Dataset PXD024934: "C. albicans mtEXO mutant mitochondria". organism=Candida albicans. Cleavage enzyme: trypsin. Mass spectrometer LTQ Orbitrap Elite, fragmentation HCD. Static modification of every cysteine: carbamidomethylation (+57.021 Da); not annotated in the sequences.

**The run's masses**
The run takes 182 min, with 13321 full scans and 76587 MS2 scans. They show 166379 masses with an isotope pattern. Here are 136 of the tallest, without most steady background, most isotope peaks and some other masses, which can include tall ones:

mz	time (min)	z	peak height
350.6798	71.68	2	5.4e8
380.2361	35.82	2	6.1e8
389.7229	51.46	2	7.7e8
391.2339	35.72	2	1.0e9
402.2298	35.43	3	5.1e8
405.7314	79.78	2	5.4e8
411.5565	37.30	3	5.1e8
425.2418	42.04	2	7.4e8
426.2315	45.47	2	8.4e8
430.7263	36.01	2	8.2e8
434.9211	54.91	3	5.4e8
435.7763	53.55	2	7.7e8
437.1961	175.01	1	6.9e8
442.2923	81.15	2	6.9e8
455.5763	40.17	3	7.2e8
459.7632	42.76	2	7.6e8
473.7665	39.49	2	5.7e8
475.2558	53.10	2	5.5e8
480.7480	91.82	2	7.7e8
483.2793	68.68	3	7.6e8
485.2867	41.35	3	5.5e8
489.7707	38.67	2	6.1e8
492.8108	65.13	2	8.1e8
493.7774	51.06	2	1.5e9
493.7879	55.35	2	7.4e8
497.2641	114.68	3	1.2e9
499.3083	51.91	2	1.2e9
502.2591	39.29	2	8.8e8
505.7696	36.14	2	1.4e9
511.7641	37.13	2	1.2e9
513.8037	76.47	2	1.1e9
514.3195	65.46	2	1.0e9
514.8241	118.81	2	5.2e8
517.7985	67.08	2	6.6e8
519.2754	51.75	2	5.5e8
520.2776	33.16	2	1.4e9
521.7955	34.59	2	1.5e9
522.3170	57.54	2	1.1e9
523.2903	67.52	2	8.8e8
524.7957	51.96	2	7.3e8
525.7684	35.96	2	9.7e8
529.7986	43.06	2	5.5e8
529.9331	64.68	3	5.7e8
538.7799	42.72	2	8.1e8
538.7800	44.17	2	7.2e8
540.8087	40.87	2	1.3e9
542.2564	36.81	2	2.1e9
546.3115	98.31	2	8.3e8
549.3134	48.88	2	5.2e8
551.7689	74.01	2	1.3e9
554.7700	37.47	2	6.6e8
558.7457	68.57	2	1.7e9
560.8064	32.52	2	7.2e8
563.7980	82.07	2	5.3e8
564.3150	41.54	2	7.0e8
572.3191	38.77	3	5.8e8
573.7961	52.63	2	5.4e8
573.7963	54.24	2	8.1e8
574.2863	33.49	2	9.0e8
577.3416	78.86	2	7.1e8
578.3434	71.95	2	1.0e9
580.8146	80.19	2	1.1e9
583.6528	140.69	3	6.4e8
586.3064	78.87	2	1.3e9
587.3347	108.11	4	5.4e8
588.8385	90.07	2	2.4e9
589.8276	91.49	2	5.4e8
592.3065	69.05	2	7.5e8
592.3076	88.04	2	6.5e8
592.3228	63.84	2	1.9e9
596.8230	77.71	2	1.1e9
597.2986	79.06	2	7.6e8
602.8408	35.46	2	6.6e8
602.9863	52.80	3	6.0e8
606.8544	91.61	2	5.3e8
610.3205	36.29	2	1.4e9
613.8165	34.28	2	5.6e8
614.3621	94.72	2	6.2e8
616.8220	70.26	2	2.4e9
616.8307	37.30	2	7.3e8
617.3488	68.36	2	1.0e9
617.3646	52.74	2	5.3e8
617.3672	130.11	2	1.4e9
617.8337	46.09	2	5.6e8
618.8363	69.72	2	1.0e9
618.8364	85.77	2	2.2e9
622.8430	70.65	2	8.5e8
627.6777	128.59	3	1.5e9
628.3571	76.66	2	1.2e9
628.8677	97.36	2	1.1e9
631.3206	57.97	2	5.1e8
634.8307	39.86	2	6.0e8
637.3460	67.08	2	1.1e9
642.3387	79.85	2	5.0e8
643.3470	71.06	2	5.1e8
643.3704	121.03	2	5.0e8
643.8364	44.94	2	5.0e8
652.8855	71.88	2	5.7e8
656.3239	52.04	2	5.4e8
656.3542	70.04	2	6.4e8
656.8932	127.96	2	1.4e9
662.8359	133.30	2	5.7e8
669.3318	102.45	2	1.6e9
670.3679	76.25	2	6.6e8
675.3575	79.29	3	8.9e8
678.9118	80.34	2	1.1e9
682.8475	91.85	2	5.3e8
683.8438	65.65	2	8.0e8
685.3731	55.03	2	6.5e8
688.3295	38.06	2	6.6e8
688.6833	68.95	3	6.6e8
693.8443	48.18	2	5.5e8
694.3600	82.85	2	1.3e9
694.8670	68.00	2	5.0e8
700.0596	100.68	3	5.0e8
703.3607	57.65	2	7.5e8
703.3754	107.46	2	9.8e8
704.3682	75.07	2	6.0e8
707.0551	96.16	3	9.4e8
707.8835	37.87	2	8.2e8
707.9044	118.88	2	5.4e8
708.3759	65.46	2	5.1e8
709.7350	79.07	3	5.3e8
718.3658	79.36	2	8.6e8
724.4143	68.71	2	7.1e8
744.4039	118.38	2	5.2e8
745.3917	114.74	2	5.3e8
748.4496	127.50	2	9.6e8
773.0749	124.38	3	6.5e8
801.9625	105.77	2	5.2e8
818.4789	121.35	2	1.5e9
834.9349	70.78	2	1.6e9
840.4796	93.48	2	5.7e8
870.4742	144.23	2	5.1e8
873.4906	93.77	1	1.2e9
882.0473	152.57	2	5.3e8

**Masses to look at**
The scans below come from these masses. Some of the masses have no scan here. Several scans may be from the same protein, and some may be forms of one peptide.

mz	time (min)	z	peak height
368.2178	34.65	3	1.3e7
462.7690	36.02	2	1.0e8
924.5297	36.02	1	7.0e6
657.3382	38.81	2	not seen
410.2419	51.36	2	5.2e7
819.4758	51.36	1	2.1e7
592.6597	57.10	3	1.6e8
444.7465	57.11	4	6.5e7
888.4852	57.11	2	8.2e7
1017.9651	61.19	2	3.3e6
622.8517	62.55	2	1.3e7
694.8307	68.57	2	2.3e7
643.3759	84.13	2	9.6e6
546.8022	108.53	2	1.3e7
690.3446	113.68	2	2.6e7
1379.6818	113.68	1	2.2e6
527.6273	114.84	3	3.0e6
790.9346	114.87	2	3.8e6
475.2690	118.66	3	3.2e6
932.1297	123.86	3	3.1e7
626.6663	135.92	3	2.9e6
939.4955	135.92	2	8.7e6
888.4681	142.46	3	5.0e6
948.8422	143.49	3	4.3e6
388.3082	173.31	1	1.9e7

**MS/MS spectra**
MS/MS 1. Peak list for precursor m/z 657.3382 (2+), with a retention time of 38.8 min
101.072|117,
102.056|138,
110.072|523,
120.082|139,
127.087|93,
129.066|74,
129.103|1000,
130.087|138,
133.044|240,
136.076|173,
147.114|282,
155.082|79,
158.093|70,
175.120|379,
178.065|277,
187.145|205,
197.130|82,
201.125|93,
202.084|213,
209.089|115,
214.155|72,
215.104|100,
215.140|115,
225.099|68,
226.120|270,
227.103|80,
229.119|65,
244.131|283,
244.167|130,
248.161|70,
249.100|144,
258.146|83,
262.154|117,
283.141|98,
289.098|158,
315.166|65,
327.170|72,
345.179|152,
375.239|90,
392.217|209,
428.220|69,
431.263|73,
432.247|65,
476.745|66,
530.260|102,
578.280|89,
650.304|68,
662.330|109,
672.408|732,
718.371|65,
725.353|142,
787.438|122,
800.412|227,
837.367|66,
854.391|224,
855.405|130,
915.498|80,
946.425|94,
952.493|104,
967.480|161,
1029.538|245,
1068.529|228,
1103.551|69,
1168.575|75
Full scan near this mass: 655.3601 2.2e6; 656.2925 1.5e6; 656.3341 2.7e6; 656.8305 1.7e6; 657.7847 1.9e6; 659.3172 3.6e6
Assigned peaks: 158.093 y1-NH3; 175.120 y1; 215.104 b2; 258.146 a3; 800.412 y7
Putative peptide: VDANISVNNNPR at M+1
ID confidence: very low, 30%
Runners-up: TIM[+15.9949]TSTTTNSIK (very low, 10%)
More than one sequence is compatible with the scan.

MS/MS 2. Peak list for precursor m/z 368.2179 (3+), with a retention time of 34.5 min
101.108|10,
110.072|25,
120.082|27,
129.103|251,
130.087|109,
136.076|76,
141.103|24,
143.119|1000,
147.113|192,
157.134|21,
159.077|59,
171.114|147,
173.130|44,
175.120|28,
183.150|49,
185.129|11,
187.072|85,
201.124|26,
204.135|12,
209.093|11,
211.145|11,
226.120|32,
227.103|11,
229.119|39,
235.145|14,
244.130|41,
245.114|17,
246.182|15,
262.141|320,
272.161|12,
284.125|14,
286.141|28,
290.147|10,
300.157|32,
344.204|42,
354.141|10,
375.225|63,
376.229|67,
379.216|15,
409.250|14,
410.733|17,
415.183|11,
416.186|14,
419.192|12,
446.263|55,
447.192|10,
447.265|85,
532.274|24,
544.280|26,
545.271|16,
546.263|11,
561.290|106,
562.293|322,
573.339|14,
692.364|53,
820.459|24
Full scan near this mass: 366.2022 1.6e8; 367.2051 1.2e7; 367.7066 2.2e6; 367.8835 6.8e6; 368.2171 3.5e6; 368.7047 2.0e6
Assigned peaks: 101.108 immonium K; 129.103 y1-H2O; 130.087 y1-NH3; 136.076 immonium Y; 141.103 a2; 147.113 y1; 246.182 y2; 344.204 y9^3; 409.250 y3; 410.733 y7^2; 692.364 y6; 820.459 y7
Putative peptide: APLKGPEYVK at M+1
ID confidence: high, 85%

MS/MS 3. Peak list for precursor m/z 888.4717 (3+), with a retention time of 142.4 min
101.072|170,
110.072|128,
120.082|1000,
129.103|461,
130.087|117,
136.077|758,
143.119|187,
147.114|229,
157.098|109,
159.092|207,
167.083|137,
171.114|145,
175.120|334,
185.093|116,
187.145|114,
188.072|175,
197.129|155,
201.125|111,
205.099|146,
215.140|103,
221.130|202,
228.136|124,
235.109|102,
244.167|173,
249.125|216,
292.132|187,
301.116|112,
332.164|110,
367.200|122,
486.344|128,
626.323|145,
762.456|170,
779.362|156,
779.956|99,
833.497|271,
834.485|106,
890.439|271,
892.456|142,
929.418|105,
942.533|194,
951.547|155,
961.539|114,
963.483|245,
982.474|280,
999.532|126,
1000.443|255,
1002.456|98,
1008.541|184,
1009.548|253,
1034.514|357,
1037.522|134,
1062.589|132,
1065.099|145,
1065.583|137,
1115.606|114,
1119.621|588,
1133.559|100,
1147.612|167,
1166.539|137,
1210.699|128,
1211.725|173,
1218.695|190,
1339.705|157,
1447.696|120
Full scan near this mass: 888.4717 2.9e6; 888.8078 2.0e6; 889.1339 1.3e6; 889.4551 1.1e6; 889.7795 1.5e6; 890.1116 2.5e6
Assigned peaks: none
Putative peptide: unassigned

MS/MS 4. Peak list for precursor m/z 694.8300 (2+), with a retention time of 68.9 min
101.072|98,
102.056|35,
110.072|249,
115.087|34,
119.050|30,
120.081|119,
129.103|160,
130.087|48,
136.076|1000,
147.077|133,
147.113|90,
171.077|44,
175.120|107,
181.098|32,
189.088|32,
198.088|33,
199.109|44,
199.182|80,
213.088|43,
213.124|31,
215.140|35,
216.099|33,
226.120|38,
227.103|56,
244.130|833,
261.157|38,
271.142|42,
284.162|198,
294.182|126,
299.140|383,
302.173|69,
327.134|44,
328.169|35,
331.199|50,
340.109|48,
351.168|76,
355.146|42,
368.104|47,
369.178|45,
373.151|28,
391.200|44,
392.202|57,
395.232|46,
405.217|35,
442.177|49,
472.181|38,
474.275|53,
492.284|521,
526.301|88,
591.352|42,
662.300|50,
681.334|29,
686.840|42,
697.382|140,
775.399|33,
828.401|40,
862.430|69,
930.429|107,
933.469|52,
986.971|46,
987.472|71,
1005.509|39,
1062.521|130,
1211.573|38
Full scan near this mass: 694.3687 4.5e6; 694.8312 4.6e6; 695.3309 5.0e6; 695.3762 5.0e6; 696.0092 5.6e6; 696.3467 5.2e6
Assigned peaks: 120.081 immonium F; 129.103 y1-H2O; 130.087 y1-NH3; 136.076 immonium Y; 147.113 y1; 181.098 internal PT-H2O; 199.109 internal PT; 294.182 y2; 299.140 a2; 327.134 b2; 395.232 y3; 474.275 y4-H2O; 492.284 y4; 591.352 y5; 1005.509 y9; 1062.521 y10
Putative peptide: YYGDNNAVPTFK
ID confidence: very high, 99%

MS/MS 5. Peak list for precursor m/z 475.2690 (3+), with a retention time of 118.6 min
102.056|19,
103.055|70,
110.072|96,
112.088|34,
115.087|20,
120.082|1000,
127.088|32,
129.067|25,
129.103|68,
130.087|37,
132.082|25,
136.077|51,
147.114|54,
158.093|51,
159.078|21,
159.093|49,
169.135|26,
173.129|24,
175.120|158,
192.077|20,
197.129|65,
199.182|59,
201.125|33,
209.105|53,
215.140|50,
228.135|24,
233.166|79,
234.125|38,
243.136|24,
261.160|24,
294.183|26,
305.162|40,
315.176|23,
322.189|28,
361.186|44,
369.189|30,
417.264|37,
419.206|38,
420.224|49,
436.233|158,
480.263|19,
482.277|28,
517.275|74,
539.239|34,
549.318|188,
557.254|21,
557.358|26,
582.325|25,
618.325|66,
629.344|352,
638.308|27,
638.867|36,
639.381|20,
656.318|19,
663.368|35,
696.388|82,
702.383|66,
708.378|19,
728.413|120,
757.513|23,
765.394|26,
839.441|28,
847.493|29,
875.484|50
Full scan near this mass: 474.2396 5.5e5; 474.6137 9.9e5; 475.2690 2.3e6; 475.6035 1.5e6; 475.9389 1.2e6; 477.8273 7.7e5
Assigned peaks: 112.088 immonium R-NH3; 120.082 immonium F; 158.093 y1-NH3; 175.120 y1; 228.135 internal LN; 233.166 a2; 261.160 b2; 305.162 y2-NH3; 315.176 b5^2; 322.189 y2; 369.189 internal RPD; 417.264 b3; 419.206 y3-NH3; 436.233 y3; 482.277 internal IRPD; 549.318 y4; 582.325 y9^2; 629.344 b5; 638.867 y10^2; 696.388 y5; 728.413 b6; 847.493 a7; 875.484 b7
Putative peptide: FIRPDVFLNFR
ID confidence: very high, 99%

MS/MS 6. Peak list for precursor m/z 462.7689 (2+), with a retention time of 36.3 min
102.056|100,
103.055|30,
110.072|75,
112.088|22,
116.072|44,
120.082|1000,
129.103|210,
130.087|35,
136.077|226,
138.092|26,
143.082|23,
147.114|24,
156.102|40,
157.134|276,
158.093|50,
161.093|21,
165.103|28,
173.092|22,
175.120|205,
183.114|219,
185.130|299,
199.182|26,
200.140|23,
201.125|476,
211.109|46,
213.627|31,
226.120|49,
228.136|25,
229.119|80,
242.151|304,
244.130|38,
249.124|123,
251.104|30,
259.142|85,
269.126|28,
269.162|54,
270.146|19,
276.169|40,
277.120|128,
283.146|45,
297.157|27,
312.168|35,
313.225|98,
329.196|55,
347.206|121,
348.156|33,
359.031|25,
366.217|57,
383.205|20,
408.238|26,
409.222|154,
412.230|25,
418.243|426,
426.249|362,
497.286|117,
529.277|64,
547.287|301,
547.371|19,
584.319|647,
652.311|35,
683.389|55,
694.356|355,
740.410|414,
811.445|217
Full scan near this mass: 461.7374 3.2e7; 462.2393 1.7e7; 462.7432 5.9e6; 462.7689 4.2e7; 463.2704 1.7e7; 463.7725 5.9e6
Assigned peaks: 112.088 immonium R-NH3; 157.134 a2; 158.093 y1-NH3; 175.120 y1; 185.130 b2; 226.120 internal GVS-H2O; 228.136 internal AGV; 242.151 b3; 244.130 internal GVS; 312.168 y3-NH3; 329.196 y3; 408.238 y4-H2O; 409.222 y4-NH3; 426.249 y4; 497.286 y5; 584.319 y6; 683.389 y7; 740.410 y8; 811.445 y9
Putative peptide: IAGVSAPPGR
ID confidence: very high, 99%

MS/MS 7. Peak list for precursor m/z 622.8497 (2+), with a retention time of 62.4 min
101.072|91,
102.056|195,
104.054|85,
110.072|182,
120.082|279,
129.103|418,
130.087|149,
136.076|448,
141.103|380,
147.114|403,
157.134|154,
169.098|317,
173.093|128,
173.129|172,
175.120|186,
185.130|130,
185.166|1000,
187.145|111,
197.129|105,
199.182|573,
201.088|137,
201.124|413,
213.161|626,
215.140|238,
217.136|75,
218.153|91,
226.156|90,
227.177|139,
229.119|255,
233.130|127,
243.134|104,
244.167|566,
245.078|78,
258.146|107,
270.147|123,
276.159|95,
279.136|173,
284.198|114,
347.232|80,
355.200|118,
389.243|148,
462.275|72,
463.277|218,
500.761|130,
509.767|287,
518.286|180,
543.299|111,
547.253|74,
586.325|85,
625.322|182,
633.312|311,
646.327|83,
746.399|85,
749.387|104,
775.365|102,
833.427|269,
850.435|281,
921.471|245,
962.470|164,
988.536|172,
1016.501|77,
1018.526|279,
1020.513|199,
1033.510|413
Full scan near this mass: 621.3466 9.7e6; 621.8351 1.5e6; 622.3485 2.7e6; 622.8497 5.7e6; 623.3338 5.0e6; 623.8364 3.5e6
Assigned peaks: 102.056 immonium E; 129.103 y1-H2O; 130.087 y1-NH3; 136.076 immonium Y; 147.114 y1; 199.182 a2; 226.156 y2-H2O; 227.177 b2; 244.167 y2; 270.147 internal PAT; 355.200 y3-H2O; 500.761 y9-H2O^2; 509.767 y9^2; 547.253 internal PATYN; 586.325 y5; 646.327 internal PATYNV; 749.387 y6; 850.435 y7; 921.471 y8; 1018.526 y9
Putative peptide: ILPATYNVEPK
ID confidence: very high, 99%

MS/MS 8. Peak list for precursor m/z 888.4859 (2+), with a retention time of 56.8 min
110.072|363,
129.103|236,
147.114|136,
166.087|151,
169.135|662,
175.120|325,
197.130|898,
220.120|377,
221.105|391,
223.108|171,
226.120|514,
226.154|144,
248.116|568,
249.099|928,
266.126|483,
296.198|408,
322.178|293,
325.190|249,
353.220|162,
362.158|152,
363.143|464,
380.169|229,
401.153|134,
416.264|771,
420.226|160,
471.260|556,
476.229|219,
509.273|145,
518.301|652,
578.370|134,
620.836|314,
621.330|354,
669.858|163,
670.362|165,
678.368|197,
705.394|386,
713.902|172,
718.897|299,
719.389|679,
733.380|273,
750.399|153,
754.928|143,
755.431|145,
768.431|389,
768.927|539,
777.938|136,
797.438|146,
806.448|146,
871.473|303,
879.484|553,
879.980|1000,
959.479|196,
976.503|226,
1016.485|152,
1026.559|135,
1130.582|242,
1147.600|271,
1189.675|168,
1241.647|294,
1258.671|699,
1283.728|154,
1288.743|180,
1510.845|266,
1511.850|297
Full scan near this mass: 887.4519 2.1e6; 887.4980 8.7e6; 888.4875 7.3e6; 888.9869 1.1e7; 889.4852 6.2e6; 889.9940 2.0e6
Assigned peaks: 110.072 immonium H; 166.087 y1; 169.135 internal PV-CO; 197.130 internal PV; 223.108 y2; 226.154 internal PK; 248.116 b2-H2O; 249.099 b2-NH3; 266.126 b2; 296.198 internal PVV; 322.178 y3; 353.220 internal PVVG; 362.158 b3-H2O; 363.143 b3-NH3; 380.169 b3; 476.229 b4-NH3; 509.273 internal PEGPK; 518.301 y5; 578.370 internal PKPVVG; 620.836 b11-H2O^2; 621.330 b11-NH3^2; 669.858 b12-NH3^2; 670.362 b12-NH3^2+i; 678.368 b12^2; 718.897 b13-H2O^2; 719.389 b13-NH3^2; 733.380 b6-NH3; 750.399 b6; 768.431 b14-H2O^2; 768.927 b14-NH3^2; 797.438 b15-NH3^2; 879.484 p-H2O^2; 879.980 p-NH3^2; 959.479 b8-NH3; 976.503 b8; 1016.485 b9-NH3; 1026.559 y10; 1130.582 b10; 1241.647 b11-NH3; 1258.671 b11; 1283.728 y12; 1510.845 y14; 1511.850 y14+i
Putative peptide: QHNLTRPEGPKPVVGF
ID confidence: very high, 99%

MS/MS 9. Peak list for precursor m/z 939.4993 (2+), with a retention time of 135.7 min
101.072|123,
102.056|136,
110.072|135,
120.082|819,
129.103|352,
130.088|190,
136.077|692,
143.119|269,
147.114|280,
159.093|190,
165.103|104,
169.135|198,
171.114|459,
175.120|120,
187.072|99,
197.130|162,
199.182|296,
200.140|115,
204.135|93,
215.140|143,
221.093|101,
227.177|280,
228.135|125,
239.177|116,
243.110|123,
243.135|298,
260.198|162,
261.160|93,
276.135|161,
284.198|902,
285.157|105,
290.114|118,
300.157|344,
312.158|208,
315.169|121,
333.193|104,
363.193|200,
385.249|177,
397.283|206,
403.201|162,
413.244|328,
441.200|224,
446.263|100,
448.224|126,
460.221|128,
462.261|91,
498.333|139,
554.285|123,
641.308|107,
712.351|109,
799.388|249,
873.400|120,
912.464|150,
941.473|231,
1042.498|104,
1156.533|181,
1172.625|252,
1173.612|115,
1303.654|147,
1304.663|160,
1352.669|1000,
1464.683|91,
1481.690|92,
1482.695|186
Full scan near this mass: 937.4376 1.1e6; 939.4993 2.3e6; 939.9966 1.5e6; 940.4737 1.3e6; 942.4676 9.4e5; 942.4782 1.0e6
Assigned peaks: 102.056 immonium E; 129.103 y1-H2O; 130.088 y1-NH3; 136.077 immonium Y; 143.119 a2; 147.114 y1; 171.114 b2; 284.198 b3; 312.158 internal PVD; 363.193 y3; 397.283 b4; 441.200 internal EPVD; 448.224 y8-NH3^2; 462.261 y4; 554.285 internal PVDEI; 712.351 y6; 799.388 y7; 912.464 y8; 1156.533 y10; 1352.669 y12; 1464.683 y13-NH3; 1481.690 y13
Putative peptide: GIILEPVDEISSYVSEK
ID confidence: very high, 99%

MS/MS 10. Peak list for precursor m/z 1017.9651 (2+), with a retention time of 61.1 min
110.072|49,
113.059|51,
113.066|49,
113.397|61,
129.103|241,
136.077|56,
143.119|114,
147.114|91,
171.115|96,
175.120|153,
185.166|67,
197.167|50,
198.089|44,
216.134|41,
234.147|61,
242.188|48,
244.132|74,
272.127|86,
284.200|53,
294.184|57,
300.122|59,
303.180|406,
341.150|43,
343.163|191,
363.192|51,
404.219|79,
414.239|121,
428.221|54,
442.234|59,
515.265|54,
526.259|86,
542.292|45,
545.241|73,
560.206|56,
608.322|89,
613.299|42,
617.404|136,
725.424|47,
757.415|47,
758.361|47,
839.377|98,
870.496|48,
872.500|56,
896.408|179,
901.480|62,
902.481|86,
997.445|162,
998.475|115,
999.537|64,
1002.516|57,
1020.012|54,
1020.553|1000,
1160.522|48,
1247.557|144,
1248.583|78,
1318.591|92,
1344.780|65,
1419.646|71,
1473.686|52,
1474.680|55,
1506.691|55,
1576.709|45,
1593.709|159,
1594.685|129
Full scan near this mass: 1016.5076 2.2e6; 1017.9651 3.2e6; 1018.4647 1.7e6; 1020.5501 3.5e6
Assigned peaks: 129.103 y1-H2O; 136.077 immonium Y; 143.119 a2; 147.114 y1; 171.115 b2; 216.134 y2-H2O; 234.147 y2; 244.132 internal GVS; 272.127 internal VDG; 343.163 b4; 363.192 y3; 414.239 a5; 442.234 b5; 526.259 y4; 839.377 y7; 896.408 y8; 1160.522 y10; 1247.557 y11; 1318.591 y12; 1419.646 y13; 1506.691 y14; 1593.709 y15
Putative peptide: AVDGVSSTASYTGPSEYESK
ID confidence: very high, 99%

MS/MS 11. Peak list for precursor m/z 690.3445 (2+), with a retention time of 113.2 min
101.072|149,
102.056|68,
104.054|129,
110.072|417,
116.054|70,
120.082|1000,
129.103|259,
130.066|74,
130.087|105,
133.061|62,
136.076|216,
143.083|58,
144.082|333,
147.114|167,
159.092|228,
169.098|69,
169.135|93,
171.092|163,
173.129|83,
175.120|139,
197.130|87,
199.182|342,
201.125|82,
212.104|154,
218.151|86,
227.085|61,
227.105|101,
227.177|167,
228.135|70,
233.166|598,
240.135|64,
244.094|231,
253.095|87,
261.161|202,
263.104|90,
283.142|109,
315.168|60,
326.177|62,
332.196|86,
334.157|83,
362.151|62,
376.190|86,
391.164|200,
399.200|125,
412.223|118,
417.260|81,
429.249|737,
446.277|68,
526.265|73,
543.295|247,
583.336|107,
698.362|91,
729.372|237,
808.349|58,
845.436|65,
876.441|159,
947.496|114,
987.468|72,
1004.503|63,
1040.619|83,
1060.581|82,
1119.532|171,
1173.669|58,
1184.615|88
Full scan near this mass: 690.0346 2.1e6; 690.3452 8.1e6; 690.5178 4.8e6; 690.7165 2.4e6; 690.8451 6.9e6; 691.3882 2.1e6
Assigned peaks: 101.072 immonium Q; 120.082 immonium F; 129.103 y1-H2O; 130.087 y1-NH3; 147.114 y1; 159.092 immonium W; 201.125 y2-NH3; 212.104 internal NP; 218.151 y2; 233.166 a2; 244.094 internal DQ; 261.161 b2; 263.104 internal FD; 283.142 internal PNA; 315.168 y3-NH3; 332.196 y3; 334.157 internal FW; 376.190 b3; 391.164 internal FDQ; 412.223 y4-NH3; 429.249 y4; 526.265 y5-NH3; 543.295 y5; 729.372 y6; 876.441 y7; 987.468 y8-NH3; 1004.503 y8; 1119.532 y9
Putative peptide: IFDQFWNPNAK
ID confidence: very high, 99%
Probably mixed in: IILDNDTLLLNTVTDNRK (3+, m/z 691.06): 227.177 b2; 417.260 y3; 947.496 y8; 1060.581 y9; 1173.669 y10

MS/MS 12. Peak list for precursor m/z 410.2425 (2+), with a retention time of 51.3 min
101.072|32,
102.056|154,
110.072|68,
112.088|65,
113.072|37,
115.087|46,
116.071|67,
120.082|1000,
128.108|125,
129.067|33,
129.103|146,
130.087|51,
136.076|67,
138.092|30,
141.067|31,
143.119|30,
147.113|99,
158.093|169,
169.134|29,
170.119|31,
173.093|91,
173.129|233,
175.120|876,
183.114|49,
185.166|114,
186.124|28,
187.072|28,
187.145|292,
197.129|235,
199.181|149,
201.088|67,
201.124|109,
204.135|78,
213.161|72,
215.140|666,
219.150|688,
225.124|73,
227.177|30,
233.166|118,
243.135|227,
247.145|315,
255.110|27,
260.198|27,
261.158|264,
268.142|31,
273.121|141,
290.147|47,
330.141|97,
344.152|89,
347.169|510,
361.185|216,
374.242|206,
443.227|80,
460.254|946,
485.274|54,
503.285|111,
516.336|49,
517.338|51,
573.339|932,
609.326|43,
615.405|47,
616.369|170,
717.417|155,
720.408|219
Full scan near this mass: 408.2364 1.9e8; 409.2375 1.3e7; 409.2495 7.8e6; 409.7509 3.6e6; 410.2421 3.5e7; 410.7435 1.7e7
Assigned peaks: 112.088 immonium R-NH3; 120.082 immonium F; 158.093 y1-NH3; 175.120 y1; 185.166 internal IV-CO; 187.072 internal AD; 213.161 internal IV; 219.150 a2; 247.145 b2; 273.121 y2-NH3; 290.147 y2; 361.185 y3; 443.227 y4-NH3; 460.254 y4; 573.339 y5; 720.408 y6
Putative peptide: VFIVADR
ID confidence: very high, 99%

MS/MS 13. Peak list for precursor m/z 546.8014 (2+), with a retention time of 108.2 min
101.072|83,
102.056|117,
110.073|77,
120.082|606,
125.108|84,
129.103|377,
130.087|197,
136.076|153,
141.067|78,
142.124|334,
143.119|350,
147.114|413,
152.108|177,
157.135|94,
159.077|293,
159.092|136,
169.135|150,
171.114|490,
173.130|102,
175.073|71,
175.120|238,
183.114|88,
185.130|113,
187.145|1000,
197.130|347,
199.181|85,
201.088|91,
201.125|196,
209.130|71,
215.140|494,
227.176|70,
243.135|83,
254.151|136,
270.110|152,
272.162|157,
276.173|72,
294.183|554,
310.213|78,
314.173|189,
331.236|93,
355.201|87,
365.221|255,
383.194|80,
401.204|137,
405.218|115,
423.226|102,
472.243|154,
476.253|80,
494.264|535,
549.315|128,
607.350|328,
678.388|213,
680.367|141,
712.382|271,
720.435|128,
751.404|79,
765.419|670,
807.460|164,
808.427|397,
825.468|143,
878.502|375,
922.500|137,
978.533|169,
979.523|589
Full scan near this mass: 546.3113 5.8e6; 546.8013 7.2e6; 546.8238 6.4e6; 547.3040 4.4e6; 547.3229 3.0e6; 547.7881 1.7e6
Assigned peaks: 102.056 immonium E; 120.082 immonium F; 129.103 y1-H2O; 130.087 y1-NH3; 143.119 a2; 147.114 y1; 171.114 b2; 276.173 y2-H2O; 294.183 y2; 314.173 internal LAE; 405.218 y3-H2O; 423.226 y3; 476.253 y4-H2O; 494.264 y4; 607.350 y5; 720.435 y6; 807.460 y7; 922.500 y8; 979.523 y9
Putative peptide: LGN[+0.9840]SLLAEFK
ID confidence: very high, 99%

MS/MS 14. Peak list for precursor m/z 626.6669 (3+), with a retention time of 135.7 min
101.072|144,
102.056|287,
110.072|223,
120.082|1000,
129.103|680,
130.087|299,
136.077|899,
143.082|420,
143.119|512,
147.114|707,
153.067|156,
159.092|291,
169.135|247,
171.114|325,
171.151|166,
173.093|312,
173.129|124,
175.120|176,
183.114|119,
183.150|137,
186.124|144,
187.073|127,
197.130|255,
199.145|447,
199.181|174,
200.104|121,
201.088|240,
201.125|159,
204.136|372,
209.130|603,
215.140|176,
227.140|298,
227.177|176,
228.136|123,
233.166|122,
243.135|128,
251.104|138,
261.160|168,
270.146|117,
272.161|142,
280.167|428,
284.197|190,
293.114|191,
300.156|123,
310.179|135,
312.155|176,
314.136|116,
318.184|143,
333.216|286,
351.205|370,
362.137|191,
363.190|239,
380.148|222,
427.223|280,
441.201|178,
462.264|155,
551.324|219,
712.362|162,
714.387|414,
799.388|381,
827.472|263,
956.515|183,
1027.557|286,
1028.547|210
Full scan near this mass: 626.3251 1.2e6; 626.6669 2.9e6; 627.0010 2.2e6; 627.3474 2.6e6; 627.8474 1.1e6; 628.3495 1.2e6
The same neutral mass as scan 9, at another charge and at about the same time. Recurring here: scan 9's b2, b3, y1, y3, y6 and y7.
Assigned peaks: 102.056 immonium E; 129.103 y1-H2O; 130.087 y1-NH3; 136.077 immonium Y; 143.119 a2; 147.114 y1; 171.114 b2; 173.093 y3-H2O^2; 284.197 b3; 312.155 internal PVD; 363.190 y3; 441.201 internal EPVD; 712.362 y6; 799.388 y7
Putative peptide: GIILEPVDEISSYVSEK
ID confidence: high, 90%

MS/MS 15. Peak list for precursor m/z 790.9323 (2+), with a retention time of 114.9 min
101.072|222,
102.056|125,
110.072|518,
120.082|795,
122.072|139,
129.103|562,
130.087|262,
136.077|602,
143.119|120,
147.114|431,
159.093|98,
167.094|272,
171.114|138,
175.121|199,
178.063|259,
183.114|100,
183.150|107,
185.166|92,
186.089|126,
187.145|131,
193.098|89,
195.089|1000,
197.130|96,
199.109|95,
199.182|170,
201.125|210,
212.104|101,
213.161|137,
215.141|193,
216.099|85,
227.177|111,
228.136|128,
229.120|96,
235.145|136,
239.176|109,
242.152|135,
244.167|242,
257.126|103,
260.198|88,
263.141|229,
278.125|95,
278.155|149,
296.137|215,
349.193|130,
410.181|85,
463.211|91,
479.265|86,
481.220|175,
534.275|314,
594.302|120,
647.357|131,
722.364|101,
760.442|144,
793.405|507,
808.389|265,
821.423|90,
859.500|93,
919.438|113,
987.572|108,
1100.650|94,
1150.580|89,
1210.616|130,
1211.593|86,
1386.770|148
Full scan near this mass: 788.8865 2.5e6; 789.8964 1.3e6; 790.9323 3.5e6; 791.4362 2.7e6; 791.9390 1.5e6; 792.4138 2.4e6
Assigned peaks: 101.072 immonium Q; 110.072 immonium H; 129.103 y1-H2O; 130.087 y1-NH3; 147.114 y1; 167.094 a2; 195.089 b2; 257.126 internal GQA; 278.125 b3-H2O; 278.155 y2; 296.137 b3; 349.193 y3; 410.181 b4; 463.211 b5-H2O; 481.220 b5; 534.275 y5; 594.302 b6; 647.357 y6; 722.364 b7; 760.442 y7; 821.423 b8; 987.572 y9; 1100.650 y10
Putative peptide: GHTNALQVLIGQAMK
ID confidence: high, 90%

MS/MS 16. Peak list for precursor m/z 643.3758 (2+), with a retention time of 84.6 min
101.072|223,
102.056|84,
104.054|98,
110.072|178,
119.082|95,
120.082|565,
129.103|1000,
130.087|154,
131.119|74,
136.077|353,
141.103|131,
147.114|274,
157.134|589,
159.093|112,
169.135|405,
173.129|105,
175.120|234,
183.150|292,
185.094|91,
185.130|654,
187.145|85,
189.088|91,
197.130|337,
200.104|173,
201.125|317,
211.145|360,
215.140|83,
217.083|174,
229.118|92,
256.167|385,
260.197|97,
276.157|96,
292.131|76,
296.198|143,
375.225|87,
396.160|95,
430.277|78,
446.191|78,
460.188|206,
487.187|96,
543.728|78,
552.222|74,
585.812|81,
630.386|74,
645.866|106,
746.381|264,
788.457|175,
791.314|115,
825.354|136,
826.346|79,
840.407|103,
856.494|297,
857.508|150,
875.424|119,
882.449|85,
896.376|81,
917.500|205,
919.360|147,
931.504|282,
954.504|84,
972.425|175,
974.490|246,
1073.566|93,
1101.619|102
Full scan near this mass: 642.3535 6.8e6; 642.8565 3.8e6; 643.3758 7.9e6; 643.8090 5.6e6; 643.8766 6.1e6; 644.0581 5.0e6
Assigned peaks: 102.056 immonium E; 129.103 y1-H2O; 130.087 y1-NH3; 147.114 y1; 157.134 a2; 185.130 b2; 256.167 b3; 276.157 y2; 375.225 y3; 630.386 y6; 788.457 y8; 917.500 y9; 1101.619 y11
Putative peptide: IAALESAGVVVEK
ID confidence: very high, 99%
Probably mixed in: IPVVEPEMEIK (2+, m/z 642.35): 211.145 b2; 260.197 y2; 746.381 y6; 875.424 y7; 974.490 y8; 1073.566 y9

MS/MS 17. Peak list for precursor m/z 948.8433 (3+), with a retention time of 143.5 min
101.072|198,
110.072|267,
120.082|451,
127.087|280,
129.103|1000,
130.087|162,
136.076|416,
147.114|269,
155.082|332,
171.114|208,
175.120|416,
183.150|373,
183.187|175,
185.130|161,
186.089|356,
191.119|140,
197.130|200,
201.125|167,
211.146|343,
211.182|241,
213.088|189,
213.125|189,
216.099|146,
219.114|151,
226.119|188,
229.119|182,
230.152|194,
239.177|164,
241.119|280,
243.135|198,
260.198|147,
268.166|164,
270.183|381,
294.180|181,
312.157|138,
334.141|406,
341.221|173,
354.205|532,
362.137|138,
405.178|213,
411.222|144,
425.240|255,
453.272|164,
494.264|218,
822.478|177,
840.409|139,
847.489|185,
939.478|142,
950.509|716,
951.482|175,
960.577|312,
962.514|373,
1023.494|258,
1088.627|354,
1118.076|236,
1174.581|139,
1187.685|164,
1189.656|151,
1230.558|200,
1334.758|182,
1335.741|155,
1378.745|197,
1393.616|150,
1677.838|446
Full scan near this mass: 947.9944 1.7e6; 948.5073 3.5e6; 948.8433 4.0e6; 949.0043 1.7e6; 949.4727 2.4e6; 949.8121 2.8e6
Assigned peaks: 101.072 immonium Q; 120.082 immonium F; 175.120 y1; 186.089 b2; 847.489 y7; 962.514 y8; 1189.656 y10; 1677.838 y14
Putative peptide: ANTPLIEVVTKPDFENIDQVQAFVR at M+1
ID confidence: high, 85%

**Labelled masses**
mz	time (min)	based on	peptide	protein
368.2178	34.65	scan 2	APLKGPEYVK at M+1	Small ribosomal subunit protein mS33 (Q5A937)
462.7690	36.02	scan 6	IAGVSAPPGR	LSC1
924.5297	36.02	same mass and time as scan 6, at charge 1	IAGVSAPPGR	LSC1
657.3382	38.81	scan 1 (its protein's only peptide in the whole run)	VDANISVNNNPR at M+1 (only a guess)	PET112, if the peptide is right (rests on one peptide)
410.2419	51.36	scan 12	VFIVADR	Small ribosomal subunit protein mS33 (Q5A937)
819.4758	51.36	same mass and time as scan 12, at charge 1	VFIVADR	Small ribosomal subunit protein mS33 (Q5A937)
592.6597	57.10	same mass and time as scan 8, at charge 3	QHNLTRPEGPKPVVGF	LSC1
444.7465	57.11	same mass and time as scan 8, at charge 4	QHNLTRPEGPKPVVGF	LSC1
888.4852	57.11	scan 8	QHNLTRPEGPKPVVGF	LSC1
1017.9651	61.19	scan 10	AVDGVSSTASYTGPSEYESK	DUF221-domain-containing protein (A0A1D8PEK8)
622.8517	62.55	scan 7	ILPATYNVEPK	DUF221-domain-containing protein (A0A1D8PEK8)
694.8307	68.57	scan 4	YYGDNNAVPTFK	Small ribosomal subunit protein mS33 (Q5A937)
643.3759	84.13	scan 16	IAALESAGVVVEK	LSC1
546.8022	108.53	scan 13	LGN[+0.9840]SLLAEFK	LSC1
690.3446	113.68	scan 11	IFDQFWNPNAK	Small ribosomal subunit protein mS33 (Q5A937)
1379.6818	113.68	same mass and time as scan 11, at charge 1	IFDQFWNPNAK	Small ribosomal subunit protein mS33 (Q5A937)
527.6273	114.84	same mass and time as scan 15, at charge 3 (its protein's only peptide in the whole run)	GHTNALQVLIGQAMK	PET112 (rests on one peptide)
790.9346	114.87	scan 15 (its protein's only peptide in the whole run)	GHTNALQVLIGQAMK	PET112 (rests on one peptide)
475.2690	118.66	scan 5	FIRPDVFLNFR	DUF221-domain-containing protein (A0A1D8PEK8)
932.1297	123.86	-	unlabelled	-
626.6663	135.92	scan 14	GIILEPVDEISSYVSEK	DUF221-domain-containing protein (A0A1D8PEK8)
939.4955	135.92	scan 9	GIILEPVDEISSYVSEK	DUF221-domain-containing protein (A0A1D8PEK8)
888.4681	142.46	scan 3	unlabelled	-
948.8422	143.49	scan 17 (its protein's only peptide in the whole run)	ANTPLIEVVTKPDFENIDQVQAFVR at M+1	PET112 (rests on one peptide)
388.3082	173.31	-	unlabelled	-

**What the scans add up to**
- Scans 2, 4, 11 and 12: 4 peptides of Small ribosomal subunit protein mS33 (CAALFM_C101090CA, Q5A937). These scans cover residues 23-33, 42-63 and 83-89 of its 102 residues.
- Scans 5, 7, 9, 10 and 14: 4 peptides of DUF221-domain-containing protein (CAALFM_C109430WA, A0A1D8PEK8). These scans cover residues 256-272, 689-708, 777-787 and 792-802 of its 866 residues.
- Scans 6, 8, 13 and 16: 4 peptides of Succinate--CoA ligase [ADP-forming] subunit alpha, mitochondrial (LSC1, Q5A8X6). These scans cover residues 247-272, 292-304 and 309-318 of its 323 residues.
- Scans 15 and 17: 2 peptides of Glutamyl-tRNA(Gln) amidotransferase subunit B, mitochondrial (PET112, Q5A9Z1). These scans cover residues 163-187 and 454-468 of its 488 residues. Scan 1 may belong here too.